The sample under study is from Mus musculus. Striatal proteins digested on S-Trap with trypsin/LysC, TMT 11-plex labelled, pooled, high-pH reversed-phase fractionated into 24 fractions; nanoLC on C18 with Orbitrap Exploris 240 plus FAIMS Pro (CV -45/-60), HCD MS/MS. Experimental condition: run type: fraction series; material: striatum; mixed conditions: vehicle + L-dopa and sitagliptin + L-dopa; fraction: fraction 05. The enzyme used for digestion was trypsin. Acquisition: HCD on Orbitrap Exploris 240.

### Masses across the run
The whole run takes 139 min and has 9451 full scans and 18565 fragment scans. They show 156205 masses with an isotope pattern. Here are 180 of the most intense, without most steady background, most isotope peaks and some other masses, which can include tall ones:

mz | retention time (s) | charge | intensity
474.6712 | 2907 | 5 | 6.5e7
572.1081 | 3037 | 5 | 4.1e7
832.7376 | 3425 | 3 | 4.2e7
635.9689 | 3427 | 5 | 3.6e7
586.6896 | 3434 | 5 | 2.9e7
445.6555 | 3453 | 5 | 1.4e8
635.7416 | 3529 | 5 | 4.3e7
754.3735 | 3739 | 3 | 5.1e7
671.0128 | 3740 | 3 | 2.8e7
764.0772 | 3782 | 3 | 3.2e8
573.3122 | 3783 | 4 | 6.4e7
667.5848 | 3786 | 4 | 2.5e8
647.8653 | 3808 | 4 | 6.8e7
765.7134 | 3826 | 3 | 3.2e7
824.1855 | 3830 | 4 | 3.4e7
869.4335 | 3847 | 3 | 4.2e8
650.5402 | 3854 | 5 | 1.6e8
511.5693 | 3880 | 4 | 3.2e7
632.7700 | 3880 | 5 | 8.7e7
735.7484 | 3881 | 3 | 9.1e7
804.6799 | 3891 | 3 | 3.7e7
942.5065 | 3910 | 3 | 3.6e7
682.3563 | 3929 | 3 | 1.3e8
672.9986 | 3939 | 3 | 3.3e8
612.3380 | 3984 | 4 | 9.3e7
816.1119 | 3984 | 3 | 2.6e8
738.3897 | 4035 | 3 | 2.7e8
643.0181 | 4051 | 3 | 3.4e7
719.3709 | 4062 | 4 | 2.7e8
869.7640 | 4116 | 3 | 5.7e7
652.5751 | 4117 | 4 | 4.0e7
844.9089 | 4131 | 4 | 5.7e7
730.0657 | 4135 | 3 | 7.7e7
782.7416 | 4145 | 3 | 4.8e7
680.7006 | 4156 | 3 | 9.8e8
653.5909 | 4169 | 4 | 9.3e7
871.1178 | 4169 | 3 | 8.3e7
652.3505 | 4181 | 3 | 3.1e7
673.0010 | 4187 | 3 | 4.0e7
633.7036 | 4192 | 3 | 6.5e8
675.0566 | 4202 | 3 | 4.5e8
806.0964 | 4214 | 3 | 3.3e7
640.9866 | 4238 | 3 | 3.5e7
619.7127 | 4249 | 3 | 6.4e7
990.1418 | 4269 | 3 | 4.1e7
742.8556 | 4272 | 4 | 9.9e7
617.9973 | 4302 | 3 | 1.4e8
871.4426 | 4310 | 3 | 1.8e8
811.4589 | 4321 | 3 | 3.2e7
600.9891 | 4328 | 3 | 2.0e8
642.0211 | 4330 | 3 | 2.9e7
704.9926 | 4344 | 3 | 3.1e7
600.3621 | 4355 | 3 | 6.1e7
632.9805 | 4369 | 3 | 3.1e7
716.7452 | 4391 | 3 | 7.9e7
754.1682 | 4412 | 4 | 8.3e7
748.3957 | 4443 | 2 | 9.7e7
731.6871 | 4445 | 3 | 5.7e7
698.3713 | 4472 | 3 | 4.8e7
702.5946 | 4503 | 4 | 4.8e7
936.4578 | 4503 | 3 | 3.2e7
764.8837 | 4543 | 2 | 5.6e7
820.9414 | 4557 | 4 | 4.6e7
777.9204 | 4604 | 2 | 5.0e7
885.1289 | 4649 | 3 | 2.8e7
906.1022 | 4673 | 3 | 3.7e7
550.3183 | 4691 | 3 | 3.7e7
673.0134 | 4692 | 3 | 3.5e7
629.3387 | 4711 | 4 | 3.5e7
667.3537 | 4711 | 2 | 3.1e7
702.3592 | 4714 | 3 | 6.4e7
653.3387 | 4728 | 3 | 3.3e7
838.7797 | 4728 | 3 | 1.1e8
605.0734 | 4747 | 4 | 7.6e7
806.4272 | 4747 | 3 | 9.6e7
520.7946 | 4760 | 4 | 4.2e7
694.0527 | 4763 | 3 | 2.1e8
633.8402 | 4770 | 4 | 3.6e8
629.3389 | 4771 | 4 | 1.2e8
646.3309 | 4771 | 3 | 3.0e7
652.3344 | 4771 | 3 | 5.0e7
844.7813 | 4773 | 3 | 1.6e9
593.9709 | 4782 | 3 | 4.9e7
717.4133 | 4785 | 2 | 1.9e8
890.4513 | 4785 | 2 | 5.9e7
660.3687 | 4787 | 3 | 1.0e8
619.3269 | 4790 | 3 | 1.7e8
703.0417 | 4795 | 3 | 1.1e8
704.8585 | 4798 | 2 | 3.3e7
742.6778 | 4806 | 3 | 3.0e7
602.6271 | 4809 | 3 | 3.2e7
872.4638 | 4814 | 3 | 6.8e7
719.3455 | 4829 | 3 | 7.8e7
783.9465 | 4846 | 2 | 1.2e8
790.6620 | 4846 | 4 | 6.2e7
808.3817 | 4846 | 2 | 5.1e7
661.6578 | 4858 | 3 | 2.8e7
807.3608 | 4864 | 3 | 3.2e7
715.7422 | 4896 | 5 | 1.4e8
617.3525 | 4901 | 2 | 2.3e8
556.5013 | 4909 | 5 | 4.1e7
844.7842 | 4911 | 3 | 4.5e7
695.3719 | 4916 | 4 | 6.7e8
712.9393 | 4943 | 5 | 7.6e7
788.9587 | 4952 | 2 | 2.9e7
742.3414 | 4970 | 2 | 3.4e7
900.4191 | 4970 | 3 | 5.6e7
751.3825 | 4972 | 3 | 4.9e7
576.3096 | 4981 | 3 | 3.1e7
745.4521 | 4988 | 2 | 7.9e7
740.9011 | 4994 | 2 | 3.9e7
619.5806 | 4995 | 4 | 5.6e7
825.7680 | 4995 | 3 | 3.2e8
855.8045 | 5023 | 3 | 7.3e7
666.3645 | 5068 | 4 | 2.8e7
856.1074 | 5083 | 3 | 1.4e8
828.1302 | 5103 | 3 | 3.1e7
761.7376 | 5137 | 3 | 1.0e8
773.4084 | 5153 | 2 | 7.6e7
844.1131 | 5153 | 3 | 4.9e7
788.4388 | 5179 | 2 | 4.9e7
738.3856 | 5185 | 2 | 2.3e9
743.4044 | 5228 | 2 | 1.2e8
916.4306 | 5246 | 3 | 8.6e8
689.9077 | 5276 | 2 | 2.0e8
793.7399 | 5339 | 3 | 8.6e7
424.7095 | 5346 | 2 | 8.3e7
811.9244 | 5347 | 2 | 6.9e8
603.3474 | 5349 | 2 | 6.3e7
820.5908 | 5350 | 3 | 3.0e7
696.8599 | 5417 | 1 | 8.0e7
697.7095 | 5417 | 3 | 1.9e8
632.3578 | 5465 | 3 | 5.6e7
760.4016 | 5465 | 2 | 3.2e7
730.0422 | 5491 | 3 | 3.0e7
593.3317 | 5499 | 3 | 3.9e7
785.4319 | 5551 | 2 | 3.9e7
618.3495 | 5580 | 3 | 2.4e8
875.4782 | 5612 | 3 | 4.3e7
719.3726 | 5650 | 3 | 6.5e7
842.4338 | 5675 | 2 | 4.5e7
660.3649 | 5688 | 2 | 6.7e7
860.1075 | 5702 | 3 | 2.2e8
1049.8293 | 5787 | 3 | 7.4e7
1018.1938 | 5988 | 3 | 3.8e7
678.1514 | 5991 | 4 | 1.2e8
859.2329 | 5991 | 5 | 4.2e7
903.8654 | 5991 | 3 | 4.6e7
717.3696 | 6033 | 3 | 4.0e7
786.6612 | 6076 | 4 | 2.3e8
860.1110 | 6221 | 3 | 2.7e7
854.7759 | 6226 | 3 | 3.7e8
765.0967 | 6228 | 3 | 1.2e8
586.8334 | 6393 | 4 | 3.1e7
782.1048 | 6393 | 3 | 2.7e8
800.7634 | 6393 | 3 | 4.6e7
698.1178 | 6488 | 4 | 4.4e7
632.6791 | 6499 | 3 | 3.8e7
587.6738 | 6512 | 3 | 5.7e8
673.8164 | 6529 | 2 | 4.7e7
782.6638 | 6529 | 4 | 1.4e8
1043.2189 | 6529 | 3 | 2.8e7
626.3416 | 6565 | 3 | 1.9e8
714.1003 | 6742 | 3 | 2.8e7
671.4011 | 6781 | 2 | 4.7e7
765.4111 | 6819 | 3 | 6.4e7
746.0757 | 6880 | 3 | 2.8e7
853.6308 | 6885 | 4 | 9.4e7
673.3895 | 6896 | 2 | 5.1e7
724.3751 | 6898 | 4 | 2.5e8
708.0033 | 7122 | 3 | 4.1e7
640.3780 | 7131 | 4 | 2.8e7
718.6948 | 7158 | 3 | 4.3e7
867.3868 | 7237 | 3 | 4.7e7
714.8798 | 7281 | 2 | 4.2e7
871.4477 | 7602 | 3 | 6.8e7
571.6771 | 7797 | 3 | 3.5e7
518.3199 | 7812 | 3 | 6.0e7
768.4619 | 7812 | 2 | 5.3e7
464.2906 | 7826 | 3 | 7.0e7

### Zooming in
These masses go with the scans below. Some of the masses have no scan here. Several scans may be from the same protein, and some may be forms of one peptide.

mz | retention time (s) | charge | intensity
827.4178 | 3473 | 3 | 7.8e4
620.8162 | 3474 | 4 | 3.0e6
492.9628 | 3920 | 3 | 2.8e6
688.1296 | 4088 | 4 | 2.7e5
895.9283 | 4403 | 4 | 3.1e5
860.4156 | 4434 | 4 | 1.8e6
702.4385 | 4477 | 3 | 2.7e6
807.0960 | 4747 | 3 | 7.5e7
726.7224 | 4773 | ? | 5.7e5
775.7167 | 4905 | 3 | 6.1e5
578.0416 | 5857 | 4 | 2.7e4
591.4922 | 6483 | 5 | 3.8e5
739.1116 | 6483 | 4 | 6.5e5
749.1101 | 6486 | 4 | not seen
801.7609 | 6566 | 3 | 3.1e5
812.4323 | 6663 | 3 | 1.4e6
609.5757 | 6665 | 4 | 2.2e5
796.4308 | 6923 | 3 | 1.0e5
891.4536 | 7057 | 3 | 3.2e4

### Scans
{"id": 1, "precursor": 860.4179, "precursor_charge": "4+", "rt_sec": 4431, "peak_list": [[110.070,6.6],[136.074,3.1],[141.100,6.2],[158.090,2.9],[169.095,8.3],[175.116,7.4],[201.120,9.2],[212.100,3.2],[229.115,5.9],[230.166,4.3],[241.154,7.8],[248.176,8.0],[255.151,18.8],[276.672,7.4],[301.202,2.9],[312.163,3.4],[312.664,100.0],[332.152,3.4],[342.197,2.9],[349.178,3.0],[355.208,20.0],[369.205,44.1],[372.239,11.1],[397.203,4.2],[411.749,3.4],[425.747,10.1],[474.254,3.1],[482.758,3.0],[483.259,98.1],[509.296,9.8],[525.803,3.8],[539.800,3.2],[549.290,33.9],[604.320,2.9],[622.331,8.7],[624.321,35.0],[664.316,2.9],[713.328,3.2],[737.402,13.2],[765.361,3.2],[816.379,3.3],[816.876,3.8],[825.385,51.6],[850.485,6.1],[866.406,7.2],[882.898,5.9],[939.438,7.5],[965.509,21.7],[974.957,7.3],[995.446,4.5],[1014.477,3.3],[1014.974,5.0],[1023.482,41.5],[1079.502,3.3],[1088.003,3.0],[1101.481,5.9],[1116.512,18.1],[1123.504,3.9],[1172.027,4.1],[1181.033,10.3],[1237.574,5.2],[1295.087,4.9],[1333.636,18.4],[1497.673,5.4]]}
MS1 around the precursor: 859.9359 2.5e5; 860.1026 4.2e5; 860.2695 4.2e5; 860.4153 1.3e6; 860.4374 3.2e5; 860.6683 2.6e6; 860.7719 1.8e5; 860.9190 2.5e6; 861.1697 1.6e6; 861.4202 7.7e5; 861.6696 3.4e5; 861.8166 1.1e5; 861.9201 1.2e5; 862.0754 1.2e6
Annotation: 175.116: y1, 349.178: y3, 549.290: y5, 664.316: y6, 765.361: y7, 866.406: y8, 995.446: y9, 1123.504: y10, 1333.636: y12, 825.385: y14++, 882.898: y15++, 939.438: y16++, 974.957: y17++, 1023.482: y18++, 1088.003: y19++, 1116.512: y20++, 1181.033: y21++, 1237.574: y22++, 1295.087: y23++, 301.202: b1, 372.239: b2, 509.296: b3, 255.151: b3++, 624.321: b4, 312.664: b4++, 737.402: b5, 369.205: b5++, 850.485: b6, 425.747: b6++, 965.509: b7, 483.259: b7++, 539.800: b8++, 604.320: b9++, 158.090: y1-NH3, 332.152: y3-NH3, 816.379: y14-H2O++, 816.876: y14-NH3++, 1014.477: y18-H2O++, 1014.974: y18-NH3++, 1172.027: y21-H2O++, 474.254: b7-H2O++, 141.100: internal PA-CO, 169.095: internal PA, 201.120: internal SI, 229.115: internal DL, 342.197: internal DLL, 397.203: internal PALD, 713.328: internal PALDC(cam)R, 110.070: imm. H, 230.166: cleaved tag
Sequences that fit:
1. (tmt)-AAHDLLDIEGEPALDC(cam)RPIQETTDSISSR, almost certain, 99%

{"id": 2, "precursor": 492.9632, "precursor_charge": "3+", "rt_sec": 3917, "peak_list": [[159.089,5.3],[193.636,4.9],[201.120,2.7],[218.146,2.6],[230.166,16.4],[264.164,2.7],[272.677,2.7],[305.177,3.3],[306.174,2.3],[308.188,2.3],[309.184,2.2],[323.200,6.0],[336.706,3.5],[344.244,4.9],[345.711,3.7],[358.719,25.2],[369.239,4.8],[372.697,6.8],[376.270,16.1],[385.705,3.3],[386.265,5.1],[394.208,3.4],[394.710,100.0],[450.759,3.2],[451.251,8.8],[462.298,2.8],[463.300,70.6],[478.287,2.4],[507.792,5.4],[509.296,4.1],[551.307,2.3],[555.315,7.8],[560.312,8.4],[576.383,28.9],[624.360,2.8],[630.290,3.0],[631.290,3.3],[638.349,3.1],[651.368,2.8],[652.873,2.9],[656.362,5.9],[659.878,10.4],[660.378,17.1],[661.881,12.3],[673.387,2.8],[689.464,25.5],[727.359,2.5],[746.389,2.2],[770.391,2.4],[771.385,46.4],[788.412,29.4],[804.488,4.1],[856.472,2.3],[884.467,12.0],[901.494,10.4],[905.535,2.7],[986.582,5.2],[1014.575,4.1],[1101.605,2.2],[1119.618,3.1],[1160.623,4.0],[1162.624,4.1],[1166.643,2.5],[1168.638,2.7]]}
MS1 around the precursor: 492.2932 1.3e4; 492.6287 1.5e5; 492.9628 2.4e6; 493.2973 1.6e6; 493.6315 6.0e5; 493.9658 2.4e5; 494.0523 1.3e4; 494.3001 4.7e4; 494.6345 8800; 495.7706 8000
Annotation: 376.270: y1, 463.300: y2, 576.383: y3, 689.464: y4, 804.488: y5, 905.535: y6, 386.265: b1, 193.636: b1++, 673.387: b3, 788.412: b4, 394.710: b4++, 901.494: b5, 451.251: b5++, 1014.575: b6, 507.792: b6++, 1101.605: b7, 551.307: b7++, 555.315: b2-NH3, 656.362: b3-NH3, 771.385: b4-NH3, 385.705: b4-H2O++, 884.467: b5-NH3, 986.582: a6, 201.120: internal LS, 159.089: imm. W, 230.166: cleaved tag
Sequences that fit:
1. (tmt)-RWTDLLSK(tmt), almost certain, 99%

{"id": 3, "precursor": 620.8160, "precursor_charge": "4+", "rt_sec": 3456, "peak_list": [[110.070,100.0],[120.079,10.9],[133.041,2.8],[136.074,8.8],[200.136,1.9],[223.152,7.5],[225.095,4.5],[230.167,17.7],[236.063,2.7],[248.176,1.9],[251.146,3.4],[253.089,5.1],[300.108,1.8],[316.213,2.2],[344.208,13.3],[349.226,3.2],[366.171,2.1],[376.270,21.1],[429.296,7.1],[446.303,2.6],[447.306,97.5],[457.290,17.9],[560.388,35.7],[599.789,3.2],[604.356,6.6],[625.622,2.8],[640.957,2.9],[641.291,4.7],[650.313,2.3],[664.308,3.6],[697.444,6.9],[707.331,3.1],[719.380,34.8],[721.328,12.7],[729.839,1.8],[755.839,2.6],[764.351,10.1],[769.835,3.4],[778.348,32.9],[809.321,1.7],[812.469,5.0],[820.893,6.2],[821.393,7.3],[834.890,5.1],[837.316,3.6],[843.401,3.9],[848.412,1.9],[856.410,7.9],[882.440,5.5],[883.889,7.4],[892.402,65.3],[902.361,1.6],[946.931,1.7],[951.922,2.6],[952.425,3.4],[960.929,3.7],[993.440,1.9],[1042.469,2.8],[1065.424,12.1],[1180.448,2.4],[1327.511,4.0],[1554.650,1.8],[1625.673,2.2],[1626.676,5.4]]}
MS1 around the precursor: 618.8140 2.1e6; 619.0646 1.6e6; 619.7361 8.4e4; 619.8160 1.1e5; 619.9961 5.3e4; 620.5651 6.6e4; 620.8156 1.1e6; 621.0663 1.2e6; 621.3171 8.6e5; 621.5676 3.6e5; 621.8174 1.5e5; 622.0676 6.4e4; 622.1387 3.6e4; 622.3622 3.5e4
Annotation: 376.270: y1, 447.306: y2, 560.388: y3, 697.444: y4, 349.226: y4++, 812.469: y5, 344.208: b1, 457.290: b2, 604.356: b3, 719.380: b4, 882.440: b5, 1042.469: b6, 599.789: b7++, 664.308: b8++, 721.328: b9++, 778.348: b10++, 834.890: b11++, 892.402: b12++, 960.929: b13++, 640.957: b13+++, 769.835: b10-NH3++, 883.889: b12-NH3++, 951.922: b13-H2O++, 952.425: b13-NH3++, 316.213: a1, 429.296: a2, 223.152: internal HI-CO, 225.095: internal DH-CO, 251.146: internal HI, 253.089: internal DH, 366.171: internal IDH, 110.070: imm. H, 120.079: imm. F, 133.041: imm. C(cam), 136.074: imm. Y, 230.167: cleaved tag, 641.291: b13+++ iso1
Sequences that fit:
1. (tmt)-NIFDYC(cam)RENNIDHIAK(tmt), almost certain, 99%

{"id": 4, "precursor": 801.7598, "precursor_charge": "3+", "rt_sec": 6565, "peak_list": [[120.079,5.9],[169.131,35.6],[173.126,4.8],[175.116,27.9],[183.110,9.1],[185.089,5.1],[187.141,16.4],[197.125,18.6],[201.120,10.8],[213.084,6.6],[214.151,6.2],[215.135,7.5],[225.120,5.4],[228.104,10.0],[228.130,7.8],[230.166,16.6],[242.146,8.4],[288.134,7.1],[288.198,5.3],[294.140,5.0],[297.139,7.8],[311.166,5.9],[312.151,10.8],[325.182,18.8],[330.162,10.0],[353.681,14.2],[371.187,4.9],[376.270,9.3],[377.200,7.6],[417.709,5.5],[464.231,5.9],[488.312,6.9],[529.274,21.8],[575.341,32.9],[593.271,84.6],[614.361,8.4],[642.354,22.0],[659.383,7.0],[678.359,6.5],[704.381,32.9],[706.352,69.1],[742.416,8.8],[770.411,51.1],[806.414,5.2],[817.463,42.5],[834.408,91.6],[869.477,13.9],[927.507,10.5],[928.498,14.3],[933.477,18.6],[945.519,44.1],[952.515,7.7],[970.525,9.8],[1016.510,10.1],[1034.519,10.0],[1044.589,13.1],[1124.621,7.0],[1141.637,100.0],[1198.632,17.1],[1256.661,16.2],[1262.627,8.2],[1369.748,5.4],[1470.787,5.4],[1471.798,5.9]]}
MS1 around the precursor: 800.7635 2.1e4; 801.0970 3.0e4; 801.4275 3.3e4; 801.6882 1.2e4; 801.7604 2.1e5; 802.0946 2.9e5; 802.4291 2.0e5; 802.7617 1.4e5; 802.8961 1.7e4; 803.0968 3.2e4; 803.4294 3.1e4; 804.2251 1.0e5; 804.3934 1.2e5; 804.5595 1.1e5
Annotation: 175.116: y1, 288.198: y2, 488.312: y4, 575.341: y5, 704.381: y6, 817.463: y7, 945.519: y8, 1044.589: y9, 1141.637: y10, 1256.661: y11, 1369.748: y12, 1470.787: y13, 970.525: y17++, 377.200: b1, 464.231: b2, 593.271: b3, 706.352: b4, 834.408: b5, 933.477: b6, 1034.519: b7, 1262.627: b9, 927.507: y8-H2O, 928.498: y8-NH3, 1124.621: y10-NH3, 529.274: b3-CH4SO, 642.354: b4-CH4SO, 770.411: b5-CH4SO, 869.477: b6-CH4SO, 1016.510: b7-H2O, 1198.632: b9-CH4SO, 678.359: a4, 806.414: a5, 169.131: internal PV-CO, 173.126: internal VT-CO, 183.110: internal VT-H2O, 185.089: internal DP-CO, 187.141: internal TL-CO, 197.125: internal PV, 201.120: internal VT, 213.084: internal DP, 214.151: internal LQ-CO, 215.135: internal TL, 228.130: internal QV, 242.146: internal LQ, 312.151: internal DPV, 325.182: internal PVQ, 330.162: internal SEL, 371.187: internal ELQ, 230.166: cleaved tag, 1471.798: y13 iso1
Sequences that fit:
1. (tmt)-M(ox)SELQVTLDPVQLESSLLR, almost certain, 99%

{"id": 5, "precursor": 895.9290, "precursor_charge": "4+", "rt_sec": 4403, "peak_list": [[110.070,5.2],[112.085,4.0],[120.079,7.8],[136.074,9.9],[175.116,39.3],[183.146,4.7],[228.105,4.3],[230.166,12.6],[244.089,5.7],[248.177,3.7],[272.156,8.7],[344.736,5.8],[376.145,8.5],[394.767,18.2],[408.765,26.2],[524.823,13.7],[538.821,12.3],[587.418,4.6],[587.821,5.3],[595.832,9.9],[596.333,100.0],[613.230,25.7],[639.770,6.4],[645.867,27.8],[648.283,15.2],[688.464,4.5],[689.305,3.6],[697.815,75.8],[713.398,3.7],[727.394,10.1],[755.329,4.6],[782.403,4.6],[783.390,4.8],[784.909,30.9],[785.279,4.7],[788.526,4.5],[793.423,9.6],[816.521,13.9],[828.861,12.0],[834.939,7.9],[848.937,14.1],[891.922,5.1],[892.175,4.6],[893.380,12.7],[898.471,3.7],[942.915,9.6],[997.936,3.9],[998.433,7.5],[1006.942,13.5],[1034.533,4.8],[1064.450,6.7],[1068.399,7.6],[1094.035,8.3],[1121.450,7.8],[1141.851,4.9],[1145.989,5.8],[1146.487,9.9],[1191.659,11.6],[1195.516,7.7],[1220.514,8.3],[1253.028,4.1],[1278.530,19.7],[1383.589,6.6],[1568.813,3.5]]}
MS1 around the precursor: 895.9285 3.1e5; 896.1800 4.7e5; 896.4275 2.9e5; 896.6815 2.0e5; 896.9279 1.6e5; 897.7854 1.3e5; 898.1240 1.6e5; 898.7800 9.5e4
Annotation: 175.116: y1, 613.230: y4, 785.279: y6, 648.283: y11++, 697.815: y12++, 755.329: y13++, 828.861: y14++, 893.380: y15++, 942.915: y16++, 1006.942: y17++, 1064.450: y18++, 1145.989: y19++, 1195.516: y20++, 1253.028: y21++, 587.418: b1, 688.464: b2, 344.736: b2++, 816.521: b3, 408.765: b3++, 538.821: b5++, 1191.659: b6, 596.333: b6++, 645.867: b7++, 727.394: b8++, 1568.813: b9, 784.909: b9++, 848.937: b10++, 898.471: b11++, 1094.035: b14++, 1068.399: y9-NH3, 1278.530: y11-NH3, 639.770: y11-NH3++, 689.305: y12-NH3++, 997.936: y17-H2O++, 998.433: y17-NH3++, 587.821: b6-NH3++, 788.526: a3, 244.089: internal DQ, 376.145: internal PYD, 112.085: imm. R-NH3, 120.079: imm. F, 136.074: imm. Y, 230.166: cleaved tag, 1146.487: y19++ iso1
Sequences that fit:
1. (tmt)-K(tmt)TQPYDVYDQVEFDVPIGSRGDC(cam)YDR, almost certain, 99%

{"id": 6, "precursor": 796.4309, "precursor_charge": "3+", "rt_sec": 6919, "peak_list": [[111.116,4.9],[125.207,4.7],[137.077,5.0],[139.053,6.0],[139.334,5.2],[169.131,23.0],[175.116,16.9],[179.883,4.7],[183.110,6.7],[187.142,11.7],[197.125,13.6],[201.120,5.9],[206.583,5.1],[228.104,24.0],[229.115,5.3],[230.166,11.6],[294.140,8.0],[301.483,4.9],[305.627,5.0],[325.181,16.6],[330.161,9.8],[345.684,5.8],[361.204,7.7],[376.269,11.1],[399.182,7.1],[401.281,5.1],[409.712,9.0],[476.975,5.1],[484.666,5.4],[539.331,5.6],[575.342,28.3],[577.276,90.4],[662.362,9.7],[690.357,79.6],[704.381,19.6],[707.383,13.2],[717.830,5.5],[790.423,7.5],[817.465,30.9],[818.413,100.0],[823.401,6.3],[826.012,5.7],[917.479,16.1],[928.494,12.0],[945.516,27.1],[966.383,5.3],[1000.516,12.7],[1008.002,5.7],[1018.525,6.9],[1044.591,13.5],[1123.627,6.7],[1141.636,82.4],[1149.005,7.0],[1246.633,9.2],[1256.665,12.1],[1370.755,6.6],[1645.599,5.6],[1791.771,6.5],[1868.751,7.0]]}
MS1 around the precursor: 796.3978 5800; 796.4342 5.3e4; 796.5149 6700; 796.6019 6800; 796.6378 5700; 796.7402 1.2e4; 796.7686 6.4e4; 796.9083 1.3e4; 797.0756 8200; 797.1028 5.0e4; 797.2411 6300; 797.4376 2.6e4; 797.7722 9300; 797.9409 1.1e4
Relative to scan 4, the neutral mass is about 15.99 Da lighter. Recurring here: scan 4's y1, y5, y6, y7, y8, y9, y10 and y11. Shifted by that mass: scan 4's b1 to 361.204, b3 to 577.276, b4 to 690.357, b5 to 818.413, b6 to 917.479.
Annotation: 175.116: y1, 401.281: y3, 575.342: y5, 704.381: y6, 817.465: y7, 945.516: y8, 1044.591: y9, 1141.636: y10, 1256.665: y11, 361.204: b1, 577.276: b3, 690.357: b4, 818.413: b5, 917.479: b6, 1018.525: b7, 1246.633: b9, 928.494: y8-NH3, 1123.627: y10-H2O, 1000.516: b7-H2O, 662.362: a4, 790.423: precursor-H2O+++, 169.131: internal PV-CO, 183.110: internal VT-H2O, 197.125: internal PV, 201.120: internal VT, 229.115: internal LD, 325.181: internal PVQ, 330.161: internal SEL, 230.166: cleaved tag
Sequences that fit:
1. (tmt)-MSELQVTLDPVQLESSLLR, almost certain, 99%

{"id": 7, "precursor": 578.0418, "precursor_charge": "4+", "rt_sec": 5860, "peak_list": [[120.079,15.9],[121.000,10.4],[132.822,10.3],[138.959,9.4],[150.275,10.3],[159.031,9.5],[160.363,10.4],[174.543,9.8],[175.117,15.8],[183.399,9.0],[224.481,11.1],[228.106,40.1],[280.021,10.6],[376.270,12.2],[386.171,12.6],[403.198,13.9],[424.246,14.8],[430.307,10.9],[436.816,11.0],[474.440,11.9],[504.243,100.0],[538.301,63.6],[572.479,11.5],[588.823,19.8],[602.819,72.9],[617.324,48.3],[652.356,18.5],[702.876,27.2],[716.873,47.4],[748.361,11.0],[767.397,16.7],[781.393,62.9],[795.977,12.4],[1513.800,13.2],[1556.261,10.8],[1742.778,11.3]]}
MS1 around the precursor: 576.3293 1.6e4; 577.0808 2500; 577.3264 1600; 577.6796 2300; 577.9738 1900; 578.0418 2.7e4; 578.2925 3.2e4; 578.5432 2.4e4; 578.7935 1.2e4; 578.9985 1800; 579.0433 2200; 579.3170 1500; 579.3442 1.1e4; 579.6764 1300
Annotation: 175.117: y1, 403.198: y3, 504.243: y4, 617.324: y5, 748.361: y6, 424.246: b5++, 538.301: b7++, 602.819: b8++, 652.356: b9++, 716.873: b10++, 781.393: b11++, 386.171: y3-NH3, 120.079: imm. F
Sequences that fit:
1. (tmt)-NFSLRIDEVEEMLTNNR, almost certain, 99%

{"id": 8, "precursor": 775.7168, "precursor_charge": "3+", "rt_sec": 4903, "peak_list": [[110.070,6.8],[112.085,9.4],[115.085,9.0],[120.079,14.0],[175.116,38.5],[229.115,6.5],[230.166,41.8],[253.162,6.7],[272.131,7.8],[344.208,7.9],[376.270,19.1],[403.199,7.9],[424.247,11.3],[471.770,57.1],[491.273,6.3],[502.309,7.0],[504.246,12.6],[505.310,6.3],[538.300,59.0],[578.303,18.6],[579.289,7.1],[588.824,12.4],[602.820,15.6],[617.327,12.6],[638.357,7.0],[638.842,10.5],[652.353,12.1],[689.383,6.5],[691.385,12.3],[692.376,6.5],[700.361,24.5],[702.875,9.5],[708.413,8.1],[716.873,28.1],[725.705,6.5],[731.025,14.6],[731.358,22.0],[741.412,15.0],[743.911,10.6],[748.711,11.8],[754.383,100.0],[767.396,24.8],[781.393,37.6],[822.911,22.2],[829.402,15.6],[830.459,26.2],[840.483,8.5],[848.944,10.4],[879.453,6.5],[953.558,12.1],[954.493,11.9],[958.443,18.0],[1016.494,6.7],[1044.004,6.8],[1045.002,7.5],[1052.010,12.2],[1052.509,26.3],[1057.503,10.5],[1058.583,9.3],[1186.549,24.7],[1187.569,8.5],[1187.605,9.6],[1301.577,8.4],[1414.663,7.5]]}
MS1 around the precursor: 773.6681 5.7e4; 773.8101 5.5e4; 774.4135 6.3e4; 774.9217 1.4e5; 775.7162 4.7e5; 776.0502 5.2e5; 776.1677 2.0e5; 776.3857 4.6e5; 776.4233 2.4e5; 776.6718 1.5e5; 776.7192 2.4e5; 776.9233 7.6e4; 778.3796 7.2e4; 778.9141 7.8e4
Compared with scan 7, the neutral mass is about 15.99 Da heavier. Recurring here: scan 7's b8++, b9++, b10++, b11++, y1, y3, y4 and y5.
Annotation: 175.116: y1, 403.199: y3, 504.246: y4, 617.327: y5, 344.208: b1, 491.273: b2, 578.303: b3, 691.385: b4, 424.247: b5++, 538.300: b7++, 602.820: b8++, 652.353: b9++, 716.873: b10++, 781.393: b11++, 272.131: y2-NH3, 700.361: y6-CH4SO, 829.402: y7-CH4SO, 958.443: y8-CH4SO, 1057.503: y9-CH4SO, 1186.549: y10-CH4SO, 1301.577: y11-CH4SO, 1414.663: y12-CH4SO, 830.459: b5-NH3, 1187.605: b8-NH3, 754.383: precursor-CH4SO+++, 112.085: imm. R-NH3, 120.079: imm. F, 230.166: cleaved tag
Sequences that fit:
1. (tmt)-NFSLRIDEVEEM(ox)LTNNR, almost certain, 99%

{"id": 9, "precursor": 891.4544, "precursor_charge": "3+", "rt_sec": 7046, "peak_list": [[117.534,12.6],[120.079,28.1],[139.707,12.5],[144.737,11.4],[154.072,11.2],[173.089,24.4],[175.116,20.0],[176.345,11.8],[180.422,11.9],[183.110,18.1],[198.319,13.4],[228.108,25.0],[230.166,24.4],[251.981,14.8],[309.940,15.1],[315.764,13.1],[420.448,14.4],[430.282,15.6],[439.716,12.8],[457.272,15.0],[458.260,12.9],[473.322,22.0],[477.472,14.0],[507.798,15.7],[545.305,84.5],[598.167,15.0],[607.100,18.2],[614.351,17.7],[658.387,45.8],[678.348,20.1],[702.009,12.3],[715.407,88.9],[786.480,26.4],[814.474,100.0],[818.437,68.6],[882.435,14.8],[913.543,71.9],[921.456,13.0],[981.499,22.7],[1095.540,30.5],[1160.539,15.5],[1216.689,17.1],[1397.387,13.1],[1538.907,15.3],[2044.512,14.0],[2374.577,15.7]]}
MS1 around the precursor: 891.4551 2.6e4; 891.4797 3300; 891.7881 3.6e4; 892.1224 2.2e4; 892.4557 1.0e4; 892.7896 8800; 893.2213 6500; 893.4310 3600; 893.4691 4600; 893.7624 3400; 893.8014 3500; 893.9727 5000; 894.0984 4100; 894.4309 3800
Annotation: 175.116: y1, 678.348: y6, 882.435: y8, 430.282: b2, 545.305: b3, 658.387: b4, 715.407: b5, 814.474: b6, 913.543: b7, 614.351: y6-CH4SO, 818.437: y8-CH4SO, 981.499: y9-CH4SO, 1095.540: y10-CH4SO, 786.480: a6, 173.089: internal TA, 120.079: imm. F, 230.166: cleaved tag
Sequences that fit:
1. (tmt)-TVDIGVVTAEDALNYGFSGVM(ox)LR, highly likely, 90%

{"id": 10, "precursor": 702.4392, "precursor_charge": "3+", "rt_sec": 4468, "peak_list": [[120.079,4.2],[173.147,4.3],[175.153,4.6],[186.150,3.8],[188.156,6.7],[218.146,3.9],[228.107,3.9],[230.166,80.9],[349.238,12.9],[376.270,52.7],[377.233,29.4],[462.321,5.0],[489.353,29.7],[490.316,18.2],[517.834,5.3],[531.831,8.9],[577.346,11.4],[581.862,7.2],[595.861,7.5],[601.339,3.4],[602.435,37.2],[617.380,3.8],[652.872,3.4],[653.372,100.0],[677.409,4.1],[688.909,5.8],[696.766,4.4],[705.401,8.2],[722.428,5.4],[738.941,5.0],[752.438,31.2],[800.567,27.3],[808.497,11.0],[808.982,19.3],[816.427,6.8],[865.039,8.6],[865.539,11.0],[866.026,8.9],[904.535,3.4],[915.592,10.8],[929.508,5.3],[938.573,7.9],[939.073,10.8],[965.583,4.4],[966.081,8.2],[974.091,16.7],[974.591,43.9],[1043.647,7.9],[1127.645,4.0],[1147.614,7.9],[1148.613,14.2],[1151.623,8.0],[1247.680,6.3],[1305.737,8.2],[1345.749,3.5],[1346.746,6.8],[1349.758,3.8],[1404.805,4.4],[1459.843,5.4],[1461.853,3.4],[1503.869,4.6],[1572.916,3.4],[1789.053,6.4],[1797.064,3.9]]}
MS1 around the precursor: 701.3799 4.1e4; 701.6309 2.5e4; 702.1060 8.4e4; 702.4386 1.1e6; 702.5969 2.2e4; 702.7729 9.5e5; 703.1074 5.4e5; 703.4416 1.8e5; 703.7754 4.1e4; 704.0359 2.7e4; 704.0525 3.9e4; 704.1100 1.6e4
Annotation: 376.270: y1, 489.353: y2, 602.435: y3, 800.567: y5, 915.592: y6, 1043.647: y7, 808.497: y10++, 865.039: y11++, 377.233: b1, 490.316: b2, 577.346: b3, 705.401: b4, 531.831: b5++, 595.861: b6++, 1305.737: b7, 653.372: b7++, 1404.805: b8, 1503.869: b9, 752.438: b9++, 808.982: b10++, 349.238: a1, 462.321: a2, 677.409: a4, 696.766: precursor-NH3+++, 601.339: internal K(tmt)QD, 120.079: imm. F, 230.166: cleaved tag, 865.539: y11++ iso1
Sequences that fit:
1. (tmt)-FLSQK(tmt)QDVVLIK(tmt), almost certain, 99%

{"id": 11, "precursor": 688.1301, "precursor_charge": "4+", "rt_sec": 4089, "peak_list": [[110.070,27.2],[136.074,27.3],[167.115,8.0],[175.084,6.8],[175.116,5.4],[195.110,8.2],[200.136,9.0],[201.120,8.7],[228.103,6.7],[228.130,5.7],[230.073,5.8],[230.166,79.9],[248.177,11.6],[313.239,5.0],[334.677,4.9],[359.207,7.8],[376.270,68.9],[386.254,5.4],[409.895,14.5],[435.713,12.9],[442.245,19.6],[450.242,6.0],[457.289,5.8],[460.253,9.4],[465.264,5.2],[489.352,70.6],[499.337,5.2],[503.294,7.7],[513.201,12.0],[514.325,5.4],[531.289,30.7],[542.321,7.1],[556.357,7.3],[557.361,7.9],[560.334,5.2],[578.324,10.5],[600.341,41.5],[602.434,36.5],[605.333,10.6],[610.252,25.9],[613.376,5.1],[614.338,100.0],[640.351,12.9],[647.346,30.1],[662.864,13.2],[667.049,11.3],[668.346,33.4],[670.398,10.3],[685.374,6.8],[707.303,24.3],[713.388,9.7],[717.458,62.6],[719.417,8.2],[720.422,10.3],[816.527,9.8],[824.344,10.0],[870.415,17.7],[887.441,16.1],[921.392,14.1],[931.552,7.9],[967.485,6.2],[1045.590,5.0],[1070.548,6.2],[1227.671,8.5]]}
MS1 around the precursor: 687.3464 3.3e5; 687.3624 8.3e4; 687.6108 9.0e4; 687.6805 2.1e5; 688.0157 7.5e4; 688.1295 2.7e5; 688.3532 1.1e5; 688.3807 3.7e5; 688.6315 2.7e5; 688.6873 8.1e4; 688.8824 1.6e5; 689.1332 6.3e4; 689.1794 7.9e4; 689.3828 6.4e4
Annotation: 376.270: y1, 489.352: y2, 602.434: y3, 717.458: y4, 816.527: y5, 931.552: y6, 1045.590: y7, 713.388: y10++, 359.207: b1, 460.253: b2, 531.289: b3, 668.346: b4, 334.677: b4++, 870.415: b5, 435.713: b5++, 1227.671: b6, 614.338: b6++, 409.895: b6+++, 662.864: b7++, 442.245: b7+++, 967.485: b12++, 605.333: b6-H2O++, 503.294: a3, 640.351: a4, 167.115: internal PP-CO, 195.110: internal PP, 230.073: internal ND, 513.201: internal PWND, 560.334: internal W(ox)K(tmt), 610.252: internal PPWND, 707.303: internal PPPWND, 110.070: imm. H, 230.166: cleaved tag
Sequences that fit:
1. (tmt)-ETAHW(ox)K(tmt)PPPWNDVDILK(tmt), highly likely, 90%

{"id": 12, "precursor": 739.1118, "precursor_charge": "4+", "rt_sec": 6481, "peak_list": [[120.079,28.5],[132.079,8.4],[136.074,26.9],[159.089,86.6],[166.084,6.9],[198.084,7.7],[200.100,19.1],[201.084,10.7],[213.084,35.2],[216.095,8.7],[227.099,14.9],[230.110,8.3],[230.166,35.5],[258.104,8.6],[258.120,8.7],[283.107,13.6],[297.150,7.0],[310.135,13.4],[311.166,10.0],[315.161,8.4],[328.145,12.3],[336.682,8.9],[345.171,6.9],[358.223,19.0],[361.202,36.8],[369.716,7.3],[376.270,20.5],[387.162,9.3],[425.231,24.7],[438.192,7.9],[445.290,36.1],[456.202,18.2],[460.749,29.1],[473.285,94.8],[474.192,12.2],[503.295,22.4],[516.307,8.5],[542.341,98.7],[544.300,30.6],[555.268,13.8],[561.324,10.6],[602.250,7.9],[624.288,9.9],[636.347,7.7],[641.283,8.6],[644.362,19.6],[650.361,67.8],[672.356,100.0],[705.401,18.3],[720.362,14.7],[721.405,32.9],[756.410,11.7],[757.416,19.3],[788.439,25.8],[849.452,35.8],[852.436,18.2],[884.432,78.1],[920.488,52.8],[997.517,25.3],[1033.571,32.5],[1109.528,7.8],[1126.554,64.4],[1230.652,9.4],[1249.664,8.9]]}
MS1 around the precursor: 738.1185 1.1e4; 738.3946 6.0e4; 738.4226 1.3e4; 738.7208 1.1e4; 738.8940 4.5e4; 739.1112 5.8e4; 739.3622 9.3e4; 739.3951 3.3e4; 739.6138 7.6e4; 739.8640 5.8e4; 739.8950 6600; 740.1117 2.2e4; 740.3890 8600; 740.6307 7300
Annotation: 376.270: y1, 445.290: y2, 542.341: y3, 705.401: y4, 852.436: y5, 358.223: b1, 544.300: b2, 672.356: b3, 884.432: b5, 997.517: b6, 1126.554: b7, 788.439: y5-CH4SO, 1249.664: y10-CH4SO, 1109.528: b7-NH3, 516.307: a2, 644.362: a3, 198.084: internal SGA-H2O, 201.084: internal AE, 213.084: internal PD, 216.095: internal SGA, 230.110: internal EQ-CO, 258.104: internal EQ, 258.120: internal WA, 315.161: internal SGAV, 387.162: internal EWA, 641.283: internal PDIEW, 120.079: imm. F, 136.074: imm. Y, 159.089: imm. W, 230.166: cleaved tag
Sequences that fit:
1. (tmt)-QWQPDIEWAEQFSGAVM(ox)YPS(-h2o)K(tmt), highly likely, 90%

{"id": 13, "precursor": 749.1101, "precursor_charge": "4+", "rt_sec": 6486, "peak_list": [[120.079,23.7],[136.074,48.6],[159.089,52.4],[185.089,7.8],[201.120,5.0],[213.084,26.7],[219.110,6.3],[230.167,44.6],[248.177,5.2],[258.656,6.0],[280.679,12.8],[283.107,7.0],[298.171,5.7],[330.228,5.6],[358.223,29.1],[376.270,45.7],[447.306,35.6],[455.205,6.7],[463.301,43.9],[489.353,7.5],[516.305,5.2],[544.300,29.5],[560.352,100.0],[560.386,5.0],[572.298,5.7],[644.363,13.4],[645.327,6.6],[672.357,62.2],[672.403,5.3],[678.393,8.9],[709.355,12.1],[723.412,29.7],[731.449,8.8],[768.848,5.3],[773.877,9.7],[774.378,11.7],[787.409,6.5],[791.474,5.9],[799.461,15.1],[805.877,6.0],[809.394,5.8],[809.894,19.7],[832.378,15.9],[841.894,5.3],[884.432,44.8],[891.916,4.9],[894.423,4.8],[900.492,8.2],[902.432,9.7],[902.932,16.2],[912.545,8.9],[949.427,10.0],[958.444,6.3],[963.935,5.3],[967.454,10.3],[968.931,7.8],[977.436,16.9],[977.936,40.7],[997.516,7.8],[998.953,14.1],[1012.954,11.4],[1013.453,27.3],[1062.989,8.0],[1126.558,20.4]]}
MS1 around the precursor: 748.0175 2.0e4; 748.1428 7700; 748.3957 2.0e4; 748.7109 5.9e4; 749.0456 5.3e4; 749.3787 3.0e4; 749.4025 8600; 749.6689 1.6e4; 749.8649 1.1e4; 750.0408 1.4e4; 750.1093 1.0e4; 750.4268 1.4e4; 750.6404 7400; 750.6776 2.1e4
Compared with scan 12, this peptide measures about 39.99 Da heavier. The peaks in common include scan 12's b1, b2, b3, b5, b6, b7 and y1.
Annotation: 376.270: y1, 463.301: y2, 560.352: y3, 280.679: y3++, 723.412: y4, 805.877: y12++, 998.953: y15++, 358.223: b1, 544.300: b2, 672.357: b3, 884.432: b5, 997.516: b6, 1126.558: b7, 773.877: y12-CH4SO++, 330.228: a1, 516.305: a2, 644.363: a3, 185.089: internal PS, 213.084: internal PD, 455.205: internal PDIE, 120.079: imm. F, 136.074: imm. Y, 159.089: imm. W, 230.167: cleaved tag, 774.378: y12-CH4SO++ iso1
Sequences that fit:
1. (tmt)-QWQPDIEWAEQFSGAVM(ox)YPSK(tmt) and a sodium ion in place of a proton (+21.982 Da), position not fixed by the fragments, highly likely, 90%

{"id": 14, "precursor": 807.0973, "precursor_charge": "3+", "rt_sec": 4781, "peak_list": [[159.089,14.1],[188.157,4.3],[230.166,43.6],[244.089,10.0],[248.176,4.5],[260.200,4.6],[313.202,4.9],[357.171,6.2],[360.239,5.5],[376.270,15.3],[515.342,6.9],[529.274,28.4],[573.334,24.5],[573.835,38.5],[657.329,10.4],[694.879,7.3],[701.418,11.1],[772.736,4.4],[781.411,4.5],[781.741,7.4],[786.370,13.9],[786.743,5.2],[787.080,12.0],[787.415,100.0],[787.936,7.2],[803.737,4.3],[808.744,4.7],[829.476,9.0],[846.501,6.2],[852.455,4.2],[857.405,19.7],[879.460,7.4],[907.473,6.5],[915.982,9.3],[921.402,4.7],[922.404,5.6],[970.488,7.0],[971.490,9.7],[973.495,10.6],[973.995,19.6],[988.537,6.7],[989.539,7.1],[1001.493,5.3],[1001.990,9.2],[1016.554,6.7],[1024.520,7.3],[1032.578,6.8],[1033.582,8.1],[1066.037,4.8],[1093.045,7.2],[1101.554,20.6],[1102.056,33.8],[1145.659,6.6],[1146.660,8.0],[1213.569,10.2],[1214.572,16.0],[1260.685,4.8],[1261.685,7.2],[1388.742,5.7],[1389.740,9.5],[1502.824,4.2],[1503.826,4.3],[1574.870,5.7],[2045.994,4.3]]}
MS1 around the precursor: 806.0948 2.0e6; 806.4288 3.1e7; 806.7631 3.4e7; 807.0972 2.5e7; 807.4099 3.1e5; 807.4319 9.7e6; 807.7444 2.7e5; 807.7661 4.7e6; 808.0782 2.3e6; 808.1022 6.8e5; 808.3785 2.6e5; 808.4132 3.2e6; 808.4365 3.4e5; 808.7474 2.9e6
Annotation: 376.270: y1, 1016.554: y17++, 1145.659: b9, 1260.685: b10, 915.982: y15-NH3++, 360.239: a2, 1146.660: b9 iso1, 1261.685: b10 iso1
Sequences that fit:
1. (tmt)-GTALESLIMDITAPDSQAK(tmt), about even, 60%
2. anything else, about even, 40%

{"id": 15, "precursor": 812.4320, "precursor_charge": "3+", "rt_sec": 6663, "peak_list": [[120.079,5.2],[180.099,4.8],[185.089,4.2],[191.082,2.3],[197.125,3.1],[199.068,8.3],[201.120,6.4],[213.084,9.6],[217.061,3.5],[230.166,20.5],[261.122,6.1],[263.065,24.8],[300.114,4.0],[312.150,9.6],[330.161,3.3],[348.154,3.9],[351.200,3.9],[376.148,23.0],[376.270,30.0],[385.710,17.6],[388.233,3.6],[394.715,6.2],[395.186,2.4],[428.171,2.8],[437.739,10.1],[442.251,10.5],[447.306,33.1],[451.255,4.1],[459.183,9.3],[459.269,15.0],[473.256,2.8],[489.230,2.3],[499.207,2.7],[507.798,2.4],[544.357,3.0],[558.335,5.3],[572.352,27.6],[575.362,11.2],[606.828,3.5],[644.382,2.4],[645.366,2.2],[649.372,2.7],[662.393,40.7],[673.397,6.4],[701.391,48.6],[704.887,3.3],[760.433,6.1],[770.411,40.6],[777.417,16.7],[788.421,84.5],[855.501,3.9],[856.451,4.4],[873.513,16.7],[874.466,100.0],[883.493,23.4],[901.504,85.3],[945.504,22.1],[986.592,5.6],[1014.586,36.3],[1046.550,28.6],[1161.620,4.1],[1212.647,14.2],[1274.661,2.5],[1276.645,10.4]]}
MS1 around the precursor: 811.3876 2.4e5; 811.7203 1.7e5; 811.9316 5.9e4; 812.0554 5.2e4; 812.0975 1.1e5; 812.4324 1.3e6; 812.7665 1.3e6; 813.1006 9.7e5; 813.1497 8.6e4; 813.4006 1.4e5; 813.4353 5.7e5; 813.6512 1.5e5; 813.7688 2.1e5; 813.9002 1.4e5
Annotation: 376.270: y1, 447.306: y2, 575.362: y3, 662.393: y4, 777.417: y5, 874.466: y6, 437.739: y6++, 945.504: y7, 473.256: y7++, 1046.550: y8, 1274.661: y10, 388.233: b2, 459.269: b3, 572.352: b4, 701.391: b5, 788.421: b6, 901.504: b7, 1014.586: b8, 1161.620: b9, 1276.645: b10, 558.335: y3-NH3, 644.382: y4-H2O, 645.366: y4-NH3, 856.451: y6-H2O, 770.411: b6-H2O, 883.493: b7-H2O, 1212.647: b10-CH4SO, 544.357: a4, 673.397: a5, 760.433: a6, 873.513: a7, 986.592: a8, 185.089: internal PD-CO, 201.120: internal SL, 213.084: internal PD, 261.122: internal IM(ox), 263.065: internal M(ox)D, 300.114: internal PDS, 312.150: internal LES-H2O, 330.161: internal LES, 376.148: internal IM(ox)D, 428.171: internal PDSQ, 489.230: internal LIM(ox)D, 499.207: internal PDSQA, 230.166: cleaved tag
Sequences that fit:
1. (tmt)-GTALESLIM(ox)DITAPDSQAK(tmt), almost certain, 99%

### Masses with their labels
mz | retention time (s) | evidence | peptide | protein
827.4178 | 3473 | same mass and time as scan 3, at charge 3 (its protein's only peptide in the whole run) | (tmt)-NIFDYC(cam)RENNIDHIAK(tmt) | Acbd6 (rests on one peptide)
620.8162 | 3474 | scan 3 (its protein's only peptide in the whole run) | (tmt)-NIFDYC(cam)RENNIDHIAK(tmt) | Acbd6 (rests on one peptide)
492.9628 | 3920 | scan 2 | (tmt)-RWTDLLSK(tmt) | Macf1
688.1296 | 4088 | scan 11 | (tmt)-ETAHW(ox)K(tmt)PPPWNDVDILK(tmt) | Ndufs2
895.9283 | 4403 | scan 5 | (tmt)-K(tmt)TQPYDVYDQVEFDVPIGSRGDC(cam)YDR | Ndufs2
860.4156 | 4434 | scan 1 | (tmt)-AAHDLLDIEGEPALDC(cam)RPIQETTDSISSR | Macf1
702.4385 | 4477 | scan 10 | (tmt)-FLSQK(tmt)QDVVLIK(tmt) | Macf1
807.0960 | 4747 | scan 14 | (tmt)-GTALESLIMDITAPDSQAK(tmt) (uncertain) | Macf1, if the peptide is right
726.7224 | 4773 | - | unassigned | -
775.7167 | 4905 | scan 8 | (tmt)-NFSLRIDEVEEM(ox)LTNNR | Ndufs2
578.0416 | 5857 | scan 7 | (tmt)-NFSLRIDEVEEMLTNNR | Ndufs2
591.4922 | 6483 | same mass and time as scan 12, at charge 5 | (tmt)-QWQPDIEWAEQFSGAVM(ox)YPS(-h2o)K(tmt) | Ndufs2
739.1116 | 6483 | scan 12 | (tmt)-QWQPDIEWAEQFSGAVM(ox)YPS(-h2o)K(tmt) | Ndufs2
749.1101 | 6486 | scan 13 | (tmt)-QWQPDIEWAEQFSGAVM(ox)YPSK(tmt) + a sodium ion in place of a proton (+21.982 Da) (site open) | Ndufs2
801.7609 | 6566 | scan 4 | (tmt)-M(ox)SELQVTLDPVQLESSLLR | Macf1
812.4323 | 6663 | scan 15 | (tmt)-GTALESLIM(ox)DITAPDSQAK(tmt) | Macf1
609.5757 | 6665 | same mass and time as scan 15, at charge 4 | (tmt)-GTALESLIM(ox)DITAPDSQAK(tmt) | Macf1
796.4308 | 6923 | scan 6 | (tmt)-MSELQVTLDPVQLESSLLR | Macf1
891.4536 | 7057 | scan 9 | (tmt)-TVDIGVVTAEDALNYGFSGVM(ox)LR | Ndufs2

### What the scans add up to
- Scans 1, 2, 4, 6, 10 and 15: 5 peptides of Microtubule-actin cross-linking factor 1, isoforms 1/2/3/4 (Macf1, Q9QXZ0). These scans cover residues 4026-4054, 4352-4370, 4890-4908, 5392-5399 and 6467-6478 of its 7354 residues. Scan 14 may belong here too.
- Scans 5, 7, 8, 9, 11, 12 and 13: 5 peptides of NADH dehydrogenase [ubiquinone] iron-sulfur protein 2, mitochondrial (Ndufs2, Q91WD5). These scans cover residues 36-73, 250-266, 272-294 and 304-329 of its 463 residues.